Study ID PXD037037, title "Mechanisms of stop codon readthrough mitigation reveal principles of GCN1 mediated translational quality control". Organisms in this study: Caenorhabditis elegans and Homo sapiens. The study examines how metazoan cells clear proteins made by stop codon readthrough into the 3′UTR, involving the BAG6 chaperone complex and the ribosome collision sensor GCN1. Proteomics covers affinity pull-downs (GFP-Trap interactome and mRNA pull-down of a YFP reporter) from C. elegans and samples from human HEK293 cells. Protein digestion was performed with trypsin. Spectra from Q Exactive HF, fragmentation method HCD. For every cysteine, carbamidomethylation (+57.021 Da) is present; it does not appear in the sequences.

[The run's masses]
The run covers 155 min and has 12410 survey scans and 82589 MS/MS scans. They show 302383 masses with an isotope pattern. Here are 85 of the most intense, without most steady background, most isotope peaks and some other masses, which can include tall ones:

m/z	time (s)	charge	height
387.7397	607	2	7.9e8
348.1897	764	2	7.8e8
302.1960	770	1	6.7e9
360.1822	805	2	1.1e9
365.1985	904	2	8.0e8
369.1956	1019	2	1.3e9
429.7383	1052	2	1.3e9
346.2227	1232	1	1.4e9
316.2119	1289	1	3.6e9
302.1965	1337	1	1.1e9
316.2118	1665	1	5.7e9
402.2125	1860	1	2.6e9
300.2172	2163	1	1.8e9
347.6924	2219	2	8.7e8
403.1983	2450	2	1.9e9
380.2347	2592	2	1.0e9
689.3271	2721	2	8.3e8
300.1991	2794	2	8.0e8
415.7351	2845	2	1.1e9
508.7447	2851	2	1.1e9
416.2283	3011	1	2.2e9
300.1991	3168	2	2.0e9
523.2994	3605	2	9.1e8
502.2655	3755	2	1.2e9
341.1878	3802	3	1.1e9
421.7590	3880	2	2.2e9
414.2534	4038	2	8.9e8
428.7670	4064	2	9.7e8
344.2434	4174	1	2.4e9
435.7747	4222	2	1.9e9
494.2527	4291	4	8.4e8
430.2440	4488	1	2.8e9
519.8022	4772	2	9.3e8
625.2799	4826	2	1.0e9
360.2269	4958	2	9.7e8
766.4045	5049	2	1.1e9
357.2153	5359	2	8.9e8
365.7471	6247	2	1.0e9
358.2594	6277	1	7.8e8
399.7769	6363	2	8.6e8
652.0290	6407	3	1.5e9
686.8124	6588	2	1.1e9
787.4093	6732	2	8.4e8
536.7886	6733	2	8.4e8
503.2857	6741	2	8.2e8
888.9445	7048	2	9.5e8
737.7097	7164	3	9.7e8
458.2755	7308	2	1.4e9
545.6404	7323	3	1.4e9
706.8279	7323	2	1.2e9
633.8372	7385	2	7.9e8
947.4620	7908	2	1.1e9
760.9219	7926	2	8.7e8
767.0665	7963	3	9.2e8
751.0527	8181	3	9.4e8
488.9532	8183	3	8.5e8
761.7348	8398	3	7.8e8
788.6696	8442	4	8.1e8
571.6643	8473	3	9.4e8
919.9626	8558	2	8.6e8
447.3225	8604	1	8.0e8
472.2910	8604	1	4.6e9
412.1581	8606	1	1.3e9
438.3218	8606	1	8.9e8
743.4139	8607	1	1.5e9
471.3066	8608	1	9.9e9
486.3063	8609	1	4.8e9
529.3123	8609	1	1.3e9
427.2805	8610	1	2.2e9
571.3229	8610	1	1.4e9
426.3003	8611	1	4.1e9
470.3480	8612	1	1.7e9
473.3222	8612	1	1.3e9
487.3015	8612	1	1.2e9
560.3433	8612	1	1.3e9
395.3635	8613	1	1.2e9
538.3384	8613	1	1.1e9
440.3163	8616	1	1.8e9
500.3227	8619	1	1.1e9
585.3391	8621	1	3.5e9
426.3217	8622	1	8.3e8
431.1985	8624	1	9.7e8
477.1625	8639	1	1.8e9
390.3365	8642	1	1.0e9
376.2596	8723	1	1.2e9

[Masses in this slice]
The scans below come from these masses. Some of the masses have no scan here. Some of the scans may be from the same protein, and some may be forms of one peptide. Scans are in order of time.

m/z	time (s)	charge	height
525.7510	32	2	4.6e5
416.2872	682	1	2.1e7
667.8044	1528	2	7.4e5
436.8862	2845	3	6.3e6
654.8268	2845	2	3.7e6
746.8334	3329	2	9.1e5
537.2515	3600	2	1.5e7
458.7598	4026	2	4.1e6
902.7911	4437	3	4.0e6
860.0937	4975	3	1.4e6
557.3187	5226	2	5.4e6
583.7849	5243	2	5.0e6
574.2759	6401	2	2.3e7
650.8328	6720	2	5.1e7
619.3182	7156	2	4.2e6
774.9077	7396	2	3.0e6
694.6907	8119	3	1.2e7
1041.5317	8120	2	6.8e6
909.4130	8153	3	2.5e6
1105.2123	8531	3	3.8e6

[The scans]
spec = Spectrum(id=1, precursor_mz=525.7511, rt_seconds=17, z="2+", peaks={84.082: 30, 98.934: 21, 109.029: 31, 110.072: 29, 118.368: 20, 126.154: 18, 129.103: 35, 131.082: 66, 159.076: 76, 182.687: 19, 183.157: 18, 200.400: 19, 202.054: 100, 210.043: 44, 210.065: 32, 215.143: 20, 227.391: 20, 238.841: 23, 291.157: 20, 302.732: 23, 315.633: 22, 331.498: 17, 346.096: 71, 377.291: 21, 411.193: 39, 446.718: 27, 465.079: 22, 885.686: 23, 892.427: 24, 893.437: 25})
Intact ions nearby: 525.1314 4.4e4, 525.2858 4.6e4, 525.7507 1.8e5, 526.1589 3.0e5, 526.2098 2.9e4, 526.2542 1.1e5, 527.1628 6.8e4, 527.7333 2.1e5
Top candidate: not identified

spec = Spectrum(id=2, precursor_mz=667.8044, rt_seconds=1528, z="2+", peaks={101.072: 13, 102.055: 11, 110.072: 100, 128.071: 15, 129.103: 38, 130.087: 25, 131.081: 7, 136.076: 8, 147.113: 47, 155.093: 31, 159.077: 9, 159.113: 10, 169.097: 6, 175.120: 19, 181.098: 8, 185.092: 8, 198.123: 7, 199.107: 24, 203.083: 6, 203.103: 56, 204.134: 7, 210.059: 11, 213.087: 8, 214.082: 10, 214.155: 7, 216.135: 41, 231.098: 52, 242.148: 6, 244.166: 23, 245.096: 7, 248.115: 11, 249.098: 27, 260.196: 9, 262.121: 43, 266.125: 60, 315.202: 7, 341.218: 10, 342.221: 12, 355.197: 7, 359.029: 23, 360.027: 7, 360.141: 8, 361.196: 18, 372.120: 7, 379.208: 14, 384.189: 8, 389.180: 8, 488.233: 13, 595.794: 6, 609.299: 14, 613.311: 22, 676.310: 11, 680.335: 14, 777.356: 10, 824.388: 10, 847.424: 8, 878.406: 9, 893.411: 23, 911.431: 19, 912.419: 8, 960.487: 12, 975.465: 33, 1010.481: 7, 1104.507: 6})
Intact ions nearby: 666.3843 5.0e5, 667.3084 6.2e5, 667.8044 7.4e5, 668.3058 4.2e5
Top candidate: TEEPTTSTDEPK [99%]
From: Mediator of RNA polymerase II transcription subunit 6 (mdt-6, Q9N337)
Interpreted peaks: [(147.113, "y1"), (244.166, "y2"), (488.233, "y4"), (676.310, "y6"), (777.356, "y7"), (389.180, "y7^2"), (878.406, "y8"), (975.465, "y9"), (1104.507, "y10"), (231.098, "b2"), (360.141, "b3"), (129.103, "y1-H2O"), (130.087, "y1-NH3"), (355.197, "y3-H2O"), (213.087, "b2-H2O"), (203.103, "a2"), (102.055, "immonium E")]

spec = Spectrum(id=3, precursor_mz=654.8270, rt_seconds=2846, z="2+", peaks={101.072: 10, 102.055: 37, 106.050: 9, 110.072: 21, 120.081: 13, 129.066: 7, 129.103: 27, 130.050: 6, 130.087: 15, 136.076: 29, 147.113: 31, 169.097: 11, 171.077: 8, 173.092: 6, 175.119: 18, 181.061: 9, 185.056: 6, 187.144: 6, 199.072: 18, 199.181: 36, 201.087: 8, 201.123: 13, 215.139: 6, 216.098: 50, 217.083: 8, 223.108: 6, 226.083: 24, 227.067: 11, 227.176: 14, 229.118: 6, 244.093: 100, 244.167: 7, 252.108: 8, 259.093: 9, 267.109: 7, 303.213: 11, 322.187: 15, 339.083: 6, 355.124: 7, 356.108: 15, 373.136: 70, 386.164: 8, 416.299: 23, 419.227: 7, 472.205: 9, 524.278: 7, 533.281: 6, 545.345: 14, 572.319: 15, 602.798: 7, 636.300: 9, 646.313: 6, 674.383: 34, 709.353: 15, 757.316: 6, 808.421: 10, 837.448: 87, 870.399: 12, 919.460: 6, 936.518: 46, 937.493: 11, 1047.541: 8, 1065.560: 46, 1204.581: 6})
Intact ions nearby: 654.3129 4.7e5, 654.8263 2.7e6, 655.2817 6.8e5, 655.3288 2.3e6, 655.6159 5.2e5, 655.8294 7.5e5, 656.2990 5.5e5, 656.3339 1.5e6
Top candidate: NEEVYEEIRK [99%]
From: Pre-mRNA-splicing factor CWC22 homolog (let-858, Q17336)
Interpreted peaks: [(147.113, "y1"), (303.213, "y2"), (416.299, "y3"), (545.345, "y4"), (674.383, "y5"), (837.448, "y6"), (419.227, "y6^2"), (936.518, "y7"), (1065.560, "y8"), (533.281, "y8^2"), (244.093, "b2"), (373.136, "b3"), (472.205, "b4"), (129.103, "y1-H2O"), (130.087, "y1-NH3"), (1047.541, "y8-H2O"), (524.278, "y8-H2O^2"), (226.083, "b2-H2O"), (227.067, "b2-NH3"), (355.124, "b3-H2O"), (356.108, "b3-NH3"), (216.098, "a2"), (646.313, "parent-NH3^2"), (201.123, "int EV-CO"), (229.118, "int EV"), (259.093, "int EE"), (102.055, "immonium E"), (136.076, "immonium Y")]

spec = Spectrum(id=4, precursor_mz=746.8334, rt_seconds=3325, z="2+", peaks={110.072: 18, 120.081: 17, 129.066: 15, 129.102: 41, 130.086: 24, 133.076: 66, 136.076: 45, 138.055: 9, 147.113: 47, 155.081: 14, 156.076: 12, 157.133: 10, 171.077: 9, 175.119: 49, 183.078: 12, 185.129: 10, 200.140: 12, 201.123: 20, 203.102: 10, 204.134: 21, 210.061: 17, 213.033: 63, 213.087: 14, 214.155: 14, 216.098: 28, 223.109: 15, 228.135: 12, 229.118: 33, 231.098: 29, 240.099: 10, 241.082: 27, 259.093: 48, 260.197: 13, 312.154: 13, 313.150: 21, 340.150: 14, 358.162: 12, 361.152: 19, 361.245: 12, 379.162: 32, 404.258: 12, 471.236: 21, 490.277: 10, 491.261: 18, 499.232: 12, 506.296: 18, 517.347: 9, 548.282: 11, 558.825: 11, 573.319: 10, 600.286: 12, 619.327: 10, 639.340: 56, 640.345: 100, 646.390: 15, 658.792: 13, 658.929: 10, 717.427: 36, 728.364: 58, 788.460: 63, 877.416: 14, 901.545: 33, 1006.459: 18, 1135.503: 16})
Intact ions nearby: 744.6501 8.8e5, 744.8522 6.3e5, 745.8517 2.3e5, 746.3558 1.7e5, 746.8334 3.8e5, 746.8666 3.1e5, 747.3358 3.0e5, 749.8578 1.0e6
Top candidate: EEVEEEEEETLK [99%]
From: Mediator of RNA polymerase II transcription subunit 6 (mdt-6, Q9N337)
Interpreted peaks: [(147.113, "y1"), (260.197, "y2"), (361.245, "y3"), (619.327, "y5"), (877.416, "y7"), (1006.459, "y8"), (1135.503, "y9"), (259.093, "b2"), (358.162, "b3"), (129.102, "y1-H2O"), (130.086, "y1-NH3"), (241.082, "b2-H2O"), (340.150, "b3-H2O"), (231.098, "a2")]

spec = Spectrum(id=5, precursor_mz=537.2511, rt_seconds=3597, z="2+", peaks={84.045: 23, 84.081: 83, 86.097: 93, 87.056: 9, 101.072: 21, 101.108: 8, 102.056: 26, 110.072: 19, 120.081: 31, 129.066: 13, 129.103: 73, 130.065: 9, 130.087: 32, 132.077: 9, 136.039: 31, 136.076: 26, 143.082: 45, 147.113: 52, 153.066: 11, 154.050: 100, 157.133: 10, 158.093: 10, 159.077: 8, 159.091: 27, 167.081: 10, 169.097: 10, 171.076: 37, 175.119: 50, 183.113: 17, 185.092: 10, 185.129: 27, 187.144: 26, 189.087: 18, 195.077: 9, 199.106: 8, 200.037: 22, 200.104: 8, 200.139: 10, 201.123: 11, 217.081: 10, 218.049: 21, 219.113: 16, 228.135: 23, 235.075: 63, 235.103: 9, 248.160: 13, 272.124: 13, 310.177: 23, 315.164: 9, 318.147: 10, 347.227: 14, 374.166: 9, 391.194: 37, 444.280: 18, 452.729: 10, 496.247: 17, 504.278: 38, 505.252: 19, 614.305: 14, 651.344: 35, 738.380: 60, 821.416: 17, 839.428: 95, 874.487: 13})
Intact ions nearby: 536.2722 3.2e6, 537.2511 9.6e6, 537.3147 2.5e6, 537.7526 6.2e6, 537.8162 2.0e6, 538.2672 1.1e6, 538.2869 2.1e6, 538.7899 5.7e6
Top candidate: SM(+15.99)TSFLSER [99%]
From: Zinc metalloproteinase nas-34 (hch-1, Q21059)
Interpreted peaks: [(175.119, "y1"), (391.194, "y3"), (504.278, "y4"), (651.344, "y5"), (738.380, "y6"), (839.428, "y7"), (235.075, "b2"), (158.093, "y1-NH3"), (374.166, "y3-NH3"), (821.416, "y7-H2O"), (171.076, "b2-CH4SO"), (272.124, "b3-CH4SO"), (505.252, "parent-CH4SO^2"), (84.045, "immonium E-H2O"), (86.097, "immonium L/I"), (102.056, "immonium E"), (120.081, "immonium F")]

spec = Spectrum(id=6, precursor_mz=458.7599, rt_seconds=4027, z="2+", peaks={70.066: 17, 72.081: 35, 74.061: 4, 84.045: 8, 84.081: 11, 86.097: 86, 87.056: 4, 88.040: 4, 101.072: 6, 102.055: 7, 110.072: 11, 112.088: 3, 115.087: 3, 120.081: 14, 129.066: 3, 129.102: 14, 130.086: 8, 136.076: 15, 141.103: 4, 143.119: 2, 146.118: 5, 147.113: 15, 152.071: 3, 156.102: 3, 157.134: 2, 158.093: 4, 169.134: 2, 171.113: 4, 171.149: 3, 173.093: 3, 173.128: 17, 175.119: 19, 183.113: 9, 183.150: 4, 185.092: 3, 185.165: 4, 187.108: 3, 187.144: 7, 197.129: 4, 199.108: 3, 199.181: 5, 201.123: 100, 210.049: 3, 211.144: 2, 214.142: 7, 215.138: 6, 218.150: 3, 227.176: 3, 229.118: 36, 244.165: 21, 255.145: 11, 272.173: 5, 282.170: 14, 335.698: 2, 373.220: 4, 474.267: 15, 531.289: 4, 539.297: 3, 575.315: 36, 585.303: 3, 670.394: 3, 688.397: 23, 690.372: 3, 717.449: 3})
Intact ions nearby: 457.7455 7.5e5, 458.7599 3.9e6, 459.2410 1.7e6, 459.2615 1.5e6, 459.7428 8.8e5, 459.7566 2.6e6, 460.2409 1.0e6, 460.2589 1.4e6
Top candidate: DLLTTTPR [99%]
From: Probable adenylate kinase isoenzyme ZK673.2 (ZK673.2, Q09629)
Interpreted peaks: [(175.119, "y1"), (272.173, "y2"), (373.220, "y3"), (474.267, "y4"), (575.315, "y5"), (688.397, "y6"), (229.118, "b2"), (158.093, "y1-NH3"), (255.145, "y2-NH3"), (670.394, "y6-H2O"), (335.698, "y6-H2O^2"), (88.040, "a1"), (201.123, "a2"), (171.113, "int TP-CO"), (187.144, "int LT-CO"), (197.129, "int LT-H2O"), (199.108, "int TP"), (199.181, "int LL-CO"), (215.138, "int LT"), (227.176, "int LL"), (70.066, "immonium P"), (74.061, "immonium T"), (86.097, "immonium L/I"), (112.088, "immonium R-NH3")]

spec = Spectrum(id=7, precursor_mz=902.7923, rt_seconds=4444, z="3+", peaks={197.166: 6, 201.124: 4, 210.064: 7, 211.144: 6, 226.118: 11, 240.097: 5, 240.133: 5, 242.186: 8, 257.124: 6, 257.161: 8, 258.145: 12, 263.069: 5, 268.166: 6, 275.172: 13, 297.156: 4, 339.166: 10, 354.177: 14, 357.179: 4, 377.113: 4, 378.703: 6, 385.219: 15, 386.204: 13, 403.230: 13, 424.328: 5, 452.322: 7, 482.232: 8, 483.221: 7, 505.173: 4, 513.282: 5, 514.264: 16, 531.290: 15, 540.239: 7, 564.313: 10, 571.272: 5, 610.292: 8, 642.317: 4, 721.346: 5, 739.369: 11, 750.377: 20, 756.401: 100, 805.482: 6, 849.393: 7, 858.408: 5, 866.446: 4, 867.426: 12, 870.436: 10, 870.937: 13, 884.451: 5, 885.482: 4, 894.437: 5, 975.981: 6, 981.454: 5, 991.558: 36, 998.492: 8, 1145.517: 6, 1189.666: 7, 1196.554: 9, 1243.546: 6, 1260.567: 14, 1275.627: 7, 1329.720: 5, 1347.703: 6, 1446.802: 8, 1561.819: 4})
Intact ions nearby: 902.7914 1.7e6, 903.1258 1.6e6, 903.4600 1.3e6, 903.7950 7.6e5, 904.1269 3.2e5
Top candidate: KLPIGPAQGEPTGTVDM(+15.99)NQPQQQQK [99%]
From: small monomeric GTPase (rab-5, P91857)
Interpreted peaks: [(275.172, "y2"), (403.230, "y3"), (531.290, "y4"), (756.401, "y6"), (378.703, "y6^2"), (884.451, "y7"), (998.492, "y8"), (1145.517, "y9"), (1260.567, "y10"), (858.408, "y15^2"), (242.186, "b2"), (452.322, "b4"), (805.482, "b8"), (991.558, "b10"), (1189.666, "b12"), (1347.703, "b14"), (1446.802, "b15"), (1561.819, "b16"), (975.981, "b19^2"), (257.161, "y2-H2O"), (258.145, "y2-NH3"), (385.219, "y3-H2O"), (386.204, "y3-NH3"), (514.264, "y4-NH3"), (642.317, "y5-NH3"), (739.369, "y6-NH3"), (867.426, "y7-NH3"), (1243.546, "y10-NH3"), (849.393, "y15-H2O^2"), (1329.720, "b14-H2O"), (424.328, "a4"), (201.124, "int TV"), (211.144, "int LP"), (226.118, "int QP"), (257.124, "int QQ"), (263.069, "int DM(+15.99)"), (268.166, "int PIG"), (297.156, "int PAQ"), (354.177, "int QPQ"), (377.113, "int DM(+15.99)N"), (482.232, "int QPQQ"), (483.221, "int PAQGE"), (505.173, "int DM(+15.99)NQ"), (564.313, "int PIGPAQ"), (571.272, "int PTGTVD"), (610.292, "int PQQQQ")]

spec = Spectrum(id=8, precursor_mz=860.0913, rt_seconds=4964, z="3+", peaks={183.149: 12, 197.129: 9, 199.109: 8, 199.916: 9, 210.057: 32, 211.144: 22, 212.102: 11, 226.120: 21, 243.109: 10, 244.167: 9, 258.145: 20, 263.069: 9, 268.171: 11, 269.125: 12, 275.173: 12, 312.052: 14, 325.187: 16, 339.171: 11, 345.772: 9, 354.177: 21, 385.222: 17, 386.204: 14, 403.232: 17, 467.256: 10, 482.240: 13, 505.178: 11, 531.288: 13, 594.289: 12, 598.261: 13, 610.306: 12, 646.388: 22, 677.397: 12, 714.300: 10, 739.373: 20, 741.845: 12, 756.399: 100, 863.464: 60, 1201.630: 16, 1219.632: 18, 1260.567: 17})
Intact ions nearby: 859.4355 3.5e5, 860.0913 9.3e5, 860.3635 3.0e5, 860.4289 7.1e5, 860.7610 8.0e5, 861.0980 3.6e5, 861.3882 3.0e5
Compared with scan 7, this peptide measures about 128.10 Da lighter. Shared peaks include that scan's y2, y3, y4, y6 and y10. Moved by the same mass: that scan's b10 to 863.464 (b9 here).
Top candidate: LPIGPAQGEPTGTVDM(+15.99)NQPQQQQK [90%]
From: small monomeric GTPase (rab-5, P91857)
Interpreted peaks: [(275.173, "y2"), (403.232, "y3"), (531.288, "y4"), (756.399, "y6"), (1260.567, "y10"), (211.144, "b2"), (677.397, "b7"), (863.464, "b9"), (1219.632, "b13"), (258.145, "y2-NH3"), (385.222, "y3-H2O"), (386.204, "y3-NH3"), (739.373, "y6-NH3"), (1201.630, "b13-H2O"), (183.149, "a2"), (199.109, "int PT"), (226.120, "int QP"), (243.109, "int NQ"), (263.069, "int DM(+15.99)"), (354.177, "int QPQ")]

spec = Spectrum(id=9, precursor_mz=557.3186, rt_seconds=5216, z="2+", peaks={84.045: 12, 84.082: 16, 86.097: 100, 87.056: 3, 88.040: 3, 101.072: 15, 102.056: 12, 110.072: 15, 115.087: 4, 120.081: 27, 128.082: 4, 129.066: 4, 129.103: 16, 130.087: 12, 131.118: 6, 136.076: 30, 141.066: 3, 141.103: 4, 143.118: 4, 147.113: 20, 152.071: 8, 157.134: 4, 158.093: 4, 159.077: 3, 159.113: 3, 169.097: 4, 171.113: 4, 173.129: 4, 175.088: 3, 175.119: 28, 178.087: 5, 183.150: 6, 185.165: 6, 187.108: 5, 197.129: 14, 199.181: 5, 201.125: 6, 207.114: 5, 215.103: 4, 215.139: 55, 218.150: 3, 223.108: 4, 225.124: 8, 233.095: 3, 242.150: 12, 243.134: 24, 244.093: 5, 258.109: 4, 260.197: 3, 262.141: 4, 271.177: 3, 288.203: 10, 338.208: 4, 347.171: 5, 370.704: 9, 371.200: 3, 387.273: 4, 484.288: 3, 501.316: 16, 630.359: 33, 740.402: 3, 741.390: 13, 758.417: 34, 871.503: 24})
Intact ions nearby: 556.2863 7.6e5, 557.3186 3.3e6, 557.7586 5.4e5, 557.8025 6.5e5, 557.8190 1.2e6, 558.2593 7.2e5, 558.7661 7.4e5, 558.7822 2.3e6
Top candidate: ELLQENVIR [99%]
From: Pre-mRNA-splicing factor CWC22 homolog (let-858, Q17336)
Interpreted peaks: [(175.119, "y1"), (288.203, "y2"), (387.273, "y3"), (501.316, "y4"), (630.359, "y5"), (758.417, "y6"), (871.503, "y7"), (243.134, "b2"), (158.093, "y1-NH3"), (271.177, "y2-NH3"), (484.288, "y4-NH3"), (740.402, "y6-H2O"), (741.390, "y6-NH3"), (370.704, "y6-H2O^2"), (371.200, "y6-NH3^2"), (225.124, "b2-H2O"), (338.208, "b3-H2O"), (102.056, "a1"), (215.139, "a2"), (242.150, "int LQ"), (244.093, "int EN"), (258.109, "int QE"), (84.045, "immonium E-H2O"), (86.097, "immonium L/I"), (87.056, "immonium N"), (101.072, "immonium Q")]

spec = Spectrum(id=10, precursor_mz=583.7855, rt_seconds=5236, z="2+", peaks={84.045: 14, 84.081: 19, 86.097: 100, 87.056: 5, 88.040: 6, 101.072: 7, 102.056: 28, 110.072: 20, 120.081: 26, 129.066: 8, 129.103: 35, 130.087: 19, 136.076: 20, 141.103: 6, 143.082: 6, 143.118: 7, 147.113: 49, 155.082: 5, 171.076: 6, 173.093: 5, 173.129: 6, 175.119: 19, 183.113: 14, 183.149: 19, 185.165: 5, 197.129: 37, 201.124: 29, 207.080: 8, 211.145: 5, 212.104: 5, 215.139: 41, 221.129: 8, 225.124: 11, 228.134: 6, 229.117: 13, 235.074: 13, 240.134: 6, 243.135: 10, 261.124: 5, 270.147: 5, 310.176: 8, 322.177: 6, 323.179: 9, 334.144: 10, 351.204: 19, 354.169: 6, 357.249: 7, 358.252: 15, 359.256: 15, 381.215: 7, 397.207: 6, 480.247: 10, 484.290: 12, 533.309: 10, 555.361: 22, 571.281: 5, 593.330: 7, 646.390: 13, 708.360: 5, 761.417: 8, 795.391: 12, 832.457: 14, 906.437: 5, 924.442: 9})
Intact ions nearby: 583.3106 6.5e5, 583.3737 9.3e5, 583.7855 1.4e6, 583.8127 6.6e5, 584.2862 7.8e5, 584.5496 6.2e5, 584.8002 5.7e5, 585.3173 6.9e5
Top candidate: ELESDIEGFK [99%]
From: Uracil-DNA glycosylase (ung-1, Q9U221)
Interpreted peaks: [(147.113, "y1"), (351.204, "y3"), (480.247, "y4"), (593.330, "y5"), (708.360, "y6"), (795.391, "y7"), (924.442, "y8"), (243.135, "b2"), (129.103, "y1-H2O"), (130.087, "y1-NH3"), (225.124, "b2-H2O"), (354.169, "b3-H2O"), (102.056, "a1"), (215.139, "a2"), (334.144, "int EGF"), (84.045, "immonium E-H2O"), (84.081, "immonium K-NH3"), (86.097, "immonium L/I"), (88.040, "immonium D"), (120.081, "immonium F")]

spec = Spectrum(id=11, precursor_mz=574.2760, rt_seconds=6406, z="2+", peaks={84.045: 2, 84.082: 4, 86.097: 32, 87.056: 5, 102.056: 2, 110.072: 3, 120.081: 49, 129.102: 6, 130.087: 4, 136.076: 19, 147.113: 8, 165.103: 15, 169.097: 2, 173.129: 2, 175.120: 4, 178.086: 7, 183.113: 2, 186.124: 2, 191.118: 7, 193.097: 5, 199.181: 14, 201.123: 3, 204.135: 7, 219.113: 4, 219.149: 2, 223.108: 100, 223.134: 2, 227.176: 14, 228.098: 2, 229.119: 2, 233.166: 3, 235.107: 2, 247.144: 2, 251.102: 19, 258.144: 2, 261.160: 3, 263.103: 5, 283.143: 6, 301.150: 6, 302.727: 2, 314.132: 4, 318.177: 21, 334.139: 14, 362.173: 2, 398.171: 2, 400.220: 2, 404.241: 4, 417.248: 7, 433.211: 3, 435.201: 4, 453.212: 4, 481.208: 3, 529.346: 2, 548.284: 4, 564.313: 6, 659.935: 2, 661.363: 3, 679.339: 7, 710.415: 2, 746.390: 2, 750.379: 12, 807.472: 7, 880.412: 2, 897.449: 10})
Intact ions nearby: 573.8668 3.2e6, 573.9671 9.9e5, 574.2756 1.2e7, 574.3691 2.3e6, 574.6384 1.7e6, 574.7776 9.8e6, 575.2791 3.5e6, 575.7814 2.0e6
Top candidate: SYFADFVNGK [99%]
From: Zinc metalloproteinase nas-34 (hch-1, Q21059)
Interpreted peaks: [(147.113, "y1"), (204.135, "y2"), (318.177, "y3"), (417.248, "y4"), (564.313, "y5"), (679.339, "y6"), (750.379, "y7"), (897.449, "y8"), (251.102, "b2"), (398.171, "b3"), (129.102, "y1-H2O"), (130.087, "y1-NH3"), (186.124, "y2-H2O"), (301.150, "y3-NH3"), (400.220, "y4-NH3"), (880.412, "y8-NH3"), (223.108, "a2"), (191.118, "int FA-CO"), (219.113, "int FA"), (219.149, "int FV-CO"), (235.107, "int DF-CO"), (247.144, "int FV"), (263.103, "int DF"), (334.139, "int FAD"), (362.173, "int DFV"), (433.211, "int ADFV"), (481.208, "int FADF"), (84.082, "immonium K-NH3"), (87.056, "immonium N"), (120.081, "immonium F"), (136.076, "immonium Y")]

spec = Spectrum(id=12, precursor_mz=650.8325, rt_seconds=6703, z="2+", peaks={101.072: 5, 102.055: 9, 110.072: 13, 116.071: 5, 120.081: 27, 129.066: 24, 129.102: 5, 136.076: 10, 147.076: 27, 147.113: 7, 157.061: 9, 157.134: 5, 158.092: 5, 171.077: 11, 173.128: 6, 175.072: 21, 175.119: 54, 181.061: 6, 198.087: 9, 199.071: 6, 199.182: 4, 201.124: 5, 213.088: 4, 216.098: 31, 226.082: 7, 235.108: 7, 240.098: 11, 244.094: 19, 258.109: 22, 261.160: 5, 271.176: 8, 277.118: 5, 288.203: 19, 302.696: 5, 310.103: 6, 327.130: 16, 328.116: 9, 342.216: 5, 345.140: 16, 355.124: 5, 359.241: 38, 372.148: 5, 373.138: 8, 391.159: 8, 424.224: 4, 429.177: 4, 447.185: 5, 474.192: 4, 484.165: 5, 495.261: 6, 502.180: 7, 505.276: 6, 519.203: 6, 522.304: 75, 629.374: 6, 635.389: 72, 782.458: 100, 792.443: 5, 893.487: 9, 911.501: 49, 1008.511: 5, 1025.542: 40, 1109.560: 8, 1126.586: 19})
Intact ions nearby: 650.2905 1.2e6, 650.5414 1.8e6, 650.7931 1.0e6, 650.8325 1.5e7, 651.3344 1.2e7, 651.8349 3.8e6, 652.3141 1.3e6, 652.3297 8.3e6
Top candidate: SSTNEFLYAIR [99%]
From: Zinc metalloproteinase nas-34 (hch-1, Q21059)
Interpreted peaks: [(175.119, "y1"), (288.203, "y2"), (359.241, "y3"), (522.304, "y4"), (635.389, "y5"), (782.458, "y6"), (911.501, "y7"), (1025.542, "y8"), (1126.586, "y9"), (175.072, "b2"), (519.203, "b5"), (158.092, "y1-NH3"), (271.176, "y2-NH3"), (342.216, "y3-NH3"), (505.276, "y4-NH3"), (893.487, "y7-H2O"), (1008.511, "y8-NH3"), (1109.560, "y9-NH3"), (157.061, "b2-H2O"), (258.109, "b3-H2O"), (372.148, "b4-H2O"), (373.138, "b4-NH3"), (502.180, "b5-NH3"), (147.076, "a2"), (198.087, "int TN-H2O"), (216.098, "int TN"), (226.082, "int NE-H2O"), (235.108, "int YA"), (244.094, "int NE"), (261.160, "int FL"), (277.118, "int EF"), (327.130, "int TNE-H2O"), (345.140, "int TNE"), (391.159, "int NEF"), (424.224, "int FLY"), (495.261, "int FLYA"), (102.055, "immonium E"), (120.081, "immonium F"), (136.076, "immonium Y")]

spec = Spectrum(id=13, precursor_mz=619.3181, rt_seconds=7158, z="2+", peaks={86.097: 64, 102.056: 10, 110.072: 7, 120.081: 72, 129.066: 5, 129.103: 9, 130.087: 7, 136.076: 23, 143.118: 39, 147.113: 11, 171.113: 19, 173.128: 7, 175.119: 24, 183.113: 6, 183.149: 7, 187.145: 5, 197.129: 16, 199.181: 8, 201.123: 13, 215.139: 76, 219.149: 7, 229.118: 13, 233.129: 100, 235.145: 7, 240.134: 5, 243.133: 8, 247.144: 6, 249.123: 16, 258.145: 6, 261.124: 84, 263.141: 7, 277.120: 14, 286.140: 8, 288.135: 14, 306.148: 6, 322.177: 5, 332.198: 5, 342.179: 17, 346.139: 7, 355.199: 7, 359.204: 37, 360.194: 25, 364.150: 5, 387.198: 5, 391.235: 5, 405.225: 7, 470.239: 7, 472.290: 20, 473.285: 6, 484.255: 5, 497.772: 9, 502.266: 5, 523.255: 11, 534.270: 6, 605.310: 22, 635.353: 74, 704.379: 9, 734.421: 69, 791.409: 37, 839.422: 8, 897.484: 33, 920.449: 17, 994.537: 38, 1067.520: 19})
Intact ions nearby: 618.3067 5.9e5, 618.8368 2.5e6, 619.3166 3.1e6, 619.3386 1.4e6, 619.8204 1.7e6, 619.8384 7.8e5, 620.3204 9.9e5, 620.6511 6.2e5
Top candidate: AVFESVAEVMR [99%]
From: Probable adenylate kinase isoenzyme ZK673.2 (ZK673.2, Q09629)
Interpreted peaks: [(175.119, "y1"), (405.225, "y3"), (534.270, "y4"), (605.310, "y5"), (704.379, "y6"), (791.409, "y7"), (920.449, "y8"), (1067.520, "y9"), (171.113, "b2"), (387.198, "y7-H2O^2"), (143.118, "a2"), (240.134, "int SVA-H2O"), (258.145, "int SVA"), (346.139, "int FES-H2O"), (364.150, "int FES"), (102.056, "immonium E"), (120.081, "immonium F")]

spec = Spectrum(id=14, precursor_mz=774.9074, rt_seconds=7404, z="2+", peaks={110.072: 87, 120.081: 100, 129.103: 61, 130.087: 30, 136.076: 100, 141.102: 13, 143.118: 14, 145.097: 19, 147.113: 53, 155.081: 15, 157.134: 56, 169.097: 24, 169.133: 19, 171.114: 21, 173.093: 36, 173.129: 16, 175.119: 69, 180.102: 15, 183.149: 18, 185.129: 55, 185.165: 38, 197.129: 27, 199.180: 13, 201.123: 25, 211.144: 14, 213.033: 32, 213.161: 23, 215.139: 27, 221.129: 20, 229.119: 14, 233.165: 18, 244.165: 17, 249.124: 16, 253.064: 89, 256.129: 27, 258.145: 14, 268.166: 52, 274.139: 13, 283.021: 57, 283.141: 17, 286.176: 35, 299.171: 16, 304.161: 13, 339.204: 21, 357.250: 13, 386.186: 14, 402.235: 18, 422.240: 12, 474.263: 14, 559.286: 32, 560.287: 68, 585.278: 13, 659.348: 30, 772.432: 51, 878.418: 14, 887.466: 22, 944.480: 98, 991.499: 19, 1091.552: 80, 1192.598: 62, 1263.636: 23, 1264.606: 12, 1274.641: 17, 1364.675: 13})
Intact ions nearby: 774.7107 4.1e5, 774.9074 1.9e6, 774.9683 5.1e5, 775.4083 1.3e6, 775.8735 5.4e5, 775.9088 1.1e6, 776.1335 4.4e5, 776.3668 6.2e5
Top candidate: ALTATFGDLNAAVER [99%]
From: Ubiquilin (ubql-1, G5EFF7)
Interpreted peaks: [(175.119, "y1"), (304.161, "y2"), (474.263, "y4"), (659.348, "y6"), (772.432, "y7"), (887.466, "y8"), (944.480, "y9"), (1091.552, "y10"), (1192.598, "y11"), (1263.636, "y12"), (1364.675, "y13"), (185.129, "b2"), (286.176, "b3"), (268.166, "b3-H2O"), (339.204, "b4-H2O"), (157.134, "a2"), (256.129, "int TAT-H2O"), (274.139, "int TAT"), (299.171, "int LNA"), (120.081, "immonium F")]

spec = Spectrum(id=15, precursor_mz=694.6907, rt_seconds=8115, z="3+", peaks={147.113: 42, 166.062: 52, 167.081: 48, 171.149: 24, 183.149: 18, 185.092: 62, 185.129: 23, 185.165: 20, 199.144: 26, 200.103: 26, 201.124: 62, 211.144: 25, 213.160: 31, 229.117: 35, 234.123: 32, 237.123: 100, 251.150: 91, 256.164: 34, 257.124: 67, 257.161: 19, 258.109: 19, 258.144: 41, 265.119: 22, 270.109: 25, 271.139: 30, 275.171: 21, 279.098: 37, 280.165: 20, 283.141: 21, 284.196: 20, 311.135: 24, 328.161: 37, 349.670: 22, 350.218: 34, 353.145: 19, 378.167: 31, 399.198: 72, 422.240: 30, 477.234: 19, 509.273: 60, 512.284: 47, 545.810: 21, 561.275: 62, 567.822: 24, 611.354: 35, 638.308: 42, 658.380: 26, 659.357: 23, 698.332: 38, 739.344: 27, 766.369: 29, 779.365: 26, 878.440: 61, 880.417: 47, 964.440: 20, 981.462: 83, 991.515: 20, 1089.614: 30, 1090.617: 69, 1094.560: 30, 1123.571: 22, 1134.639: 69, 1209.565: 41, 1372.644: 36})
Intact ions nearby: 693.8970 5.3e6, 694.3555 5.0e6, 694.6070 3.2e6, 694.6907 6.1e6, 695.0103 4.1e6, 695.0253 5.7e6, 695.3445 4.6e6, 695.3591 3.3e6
Top candidate: GAQAAIVVYDITNQESFQK [99%]
From: small monomeric GTPase (rab-5, P91857)
Interpreted peaks: [(147.113, "y1"), (275.171, "y2"), (422.240, "y3"), (509.273, "y4"), (638.308, "y5"), (766.369, "y6"), (880.417, "y7"), (981.462, "y8"), (1094.560, "y9"), (1209.565, "y10"), (1372.644, "y11"), (257.124, "b3"), (328.161, "b4"), (399.198, "b5"), (512.284, "b6"), (611.354, "b7"), (257.161, "y2-H2O"), (258.144, "y2-NH3"), (964.440, "y8-NH3"), (311.135, "b4-NH3"), (256.164, "int AAI"), (271.139, "int AQA"), (284.196, "int AIV"), (378.167, "int VYD"), (477.234, "int VVYD")]

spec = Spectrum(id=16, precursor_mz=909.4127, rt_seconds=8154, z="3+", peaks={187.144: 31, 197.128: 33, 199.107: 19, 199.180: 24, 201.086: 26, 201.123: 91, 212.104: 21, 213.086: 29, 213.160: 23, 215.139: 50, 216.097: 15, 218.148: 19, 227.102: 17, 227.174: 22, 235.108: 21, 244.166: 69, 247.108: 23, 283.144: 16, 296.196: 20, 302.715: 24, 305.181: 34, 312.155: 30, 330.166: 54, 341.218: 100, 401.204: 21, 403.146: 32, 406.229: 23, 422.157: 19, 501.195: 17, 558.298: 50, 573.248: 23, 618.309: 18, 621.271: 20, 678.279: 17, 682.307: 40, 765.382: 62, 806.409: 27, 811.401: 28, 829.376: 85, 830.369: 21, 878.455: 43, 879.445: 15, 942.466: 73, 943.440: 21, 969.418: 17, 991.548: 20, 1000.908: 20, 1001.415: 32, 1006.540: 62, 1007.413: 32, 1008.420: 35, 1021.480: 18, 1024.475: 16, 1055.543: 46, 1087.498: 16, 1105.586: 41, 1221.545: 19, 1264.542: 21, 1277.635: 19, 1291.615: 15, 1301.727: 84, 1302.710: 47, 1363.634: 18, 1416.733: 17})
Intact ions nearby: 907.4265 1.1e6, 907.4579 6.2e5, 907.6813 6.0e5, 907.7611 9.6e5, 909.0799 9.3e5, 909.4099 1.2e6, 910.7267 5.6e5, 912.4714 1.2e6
Top candidate: TVEYEEANAYAEDNALLFM(+15.99)ETSAK isolated at M+1 [80%] / TVEYEEAN(+0.98)AYAEDNALLFM(+15.99)ETSAK [5%]
From: small monomeric GTPase (rab-5, P91857)
Interpreted peaks, taking the likeliest candidate: [(218.148, "y2"), (305.181, "y3"), (406.229, "y4"), (682.307, "y6"), (829.376, "y7"), (942.466, "y8"), (1055.543, "y9"), (201.123, "b2"), (330.166, "b3"), (618.309, "y6-CH4SO"), (765.382, "y7-CH4SO"), (878.455, "y8-CH4SO"), (991.548, "y9-CH4SO"), (943.440, "y17-H2O^2"), (312.155, "b3-H2O"), (422.157, "int EYE")]

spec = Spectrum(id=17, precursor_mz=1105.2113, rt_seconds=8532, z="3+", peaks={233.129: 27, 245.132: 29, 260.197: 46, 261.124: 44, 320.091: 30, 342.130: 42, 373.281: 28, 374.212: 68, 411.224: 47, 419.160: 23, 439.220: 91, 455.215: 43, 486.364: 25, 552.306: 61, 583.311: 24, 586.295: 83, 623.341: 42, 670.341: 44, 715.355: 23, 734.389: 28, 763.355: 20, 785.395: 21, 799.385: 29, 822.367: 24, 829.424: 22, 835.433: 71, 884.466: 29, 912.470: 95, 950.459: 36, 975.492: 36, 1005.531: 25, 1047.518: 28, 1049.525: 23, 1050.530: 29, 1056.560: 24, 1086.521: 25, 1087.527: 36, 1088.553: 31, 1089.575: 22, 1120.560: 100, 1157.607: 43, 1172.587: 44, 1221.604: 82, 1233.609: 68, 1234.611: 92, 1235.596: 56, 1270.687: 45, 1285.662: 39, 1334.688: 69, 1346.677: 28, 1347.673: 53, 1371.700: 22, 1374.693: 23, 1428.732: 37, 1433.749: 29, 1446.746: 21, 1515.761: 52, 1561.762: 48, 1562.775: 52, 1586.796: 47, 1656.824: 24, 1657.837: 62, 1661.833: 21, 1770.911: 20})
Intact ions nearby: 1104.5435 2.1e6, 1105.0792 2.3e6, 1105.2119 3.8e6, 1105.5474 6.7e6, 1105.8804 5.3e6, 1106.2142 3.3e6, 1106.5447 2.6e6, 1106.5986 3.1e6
Top candidate: IESKPDEIPYLFEGDM(+15.99)VLTDEQM(+15.99)DLIIK [99%]
From: Zinc metalloproteinase nas-34 (hch-1, Q21059)
Interpreted peaks: [(260.197, "y2"), (373.281, "y3"), (486.364, "y4"), (1005.531, "y8"), (1120.560, "y9"), (1221.604, "y10"), (1334.688, "y11"), (1433.749, "y12"), (670.341, "b6"), (799.385, "b7"), (912.470, "b8"), (1172.587, "b10"), (1285.662, "b11"), (1056.560, "y9-CH4SO"), (1157.607, "y10-CH4SO"), (1270.687, "y11-CH4SO"), (1562.775, "y13-H2O"), (320.091, "int GDM(+15.99)"), (342.130, "int PDE"), (419.160, "int GDM(+15.99)V"), (455.215, "int PDEI")]

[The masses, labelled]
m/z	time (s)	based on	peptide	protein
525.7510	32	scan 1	unknown	-
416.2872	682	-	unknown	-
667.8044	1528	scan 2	TEEPTTSTDEPK	mdt-6
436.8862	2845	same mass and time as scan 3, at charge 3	NEEVYEEIRK	let-858
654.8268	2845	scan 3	NEEVYEEIRK	let-858
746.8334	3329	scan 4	EEVEEEEEETLK	mdt-6
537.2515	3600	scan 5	SM(+15.99)TSFLSER	hch-1
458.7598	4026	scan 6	DLLTTTPR	ZK673.2
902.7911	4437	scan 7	KLPIGPAQGEPTGTVDM(+15.99)NQPQQQQK	rab-5
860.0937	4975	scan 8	LPIGPAQGEPTGTVDM(+15.99)NQPQQQQK	rab-5
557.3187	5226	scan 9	ELLQENVIR	let-858
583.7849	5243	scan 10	ELESDIEGFK	ung-1
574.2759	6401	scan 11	SYFADFVNGK	hch-1
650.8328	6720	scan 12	SSTNEFLYAIR	hch-1
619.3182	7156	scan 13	AVFESVAEVMR	ZK673.2
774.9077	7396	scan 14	ALTATFGDLNAAVER	ubql-1
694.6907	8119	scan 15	GAQAAIVVYDITNQESFQK	rab-5
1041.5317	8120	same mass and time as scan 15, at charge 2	GAQAAIVVYDITNQESFQK	rab-5
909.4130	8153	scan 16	TVEYEEANAYAEDNALLFM(+15.99)ETSAK isolated at M+1 (uncertain)	rab-5
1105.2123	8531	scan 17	IESKPDEIPYLFEGDM(+15.99)VLTDEQM(+15.99)DLIIK	hch-1

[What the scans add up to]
- Scans 2 and 4: 2 peptides of Mediator of RNA polymerase II transcription subunit 6 (mdt-6, Q9N337). These scans cover residues 215-238 of its 250 residues.
- Scans 3 and 9: 2 peptides of Pre-mRNA-splicing factor CWC22 homolog (let-858, Q17336). These scans cover residues 215-223 and 430-439 of its 897 residues.
- Scans 5, 11, 12 and 17: 4 peptides of Zinc metalloproteinase nas-34 (hch-1, Q21059). These scans cover residues 21-30, 73-100, 111-121 and 125-133 of its 605 residues.
- Scans 6 and 13: 2 peptides of Probable adenylate kinase isoenzyme ZK673.2 (ZK673.2, Q09629). These scans cover residues 199-209 and 211-218 of its 222 residues.
- Scans 7, 8, 15 and 16: 4 peptides of small monomeric GTPase (rab-5, P91857). These scans cover residues 91-109, 141-164 and 179-203 of its 208 residues.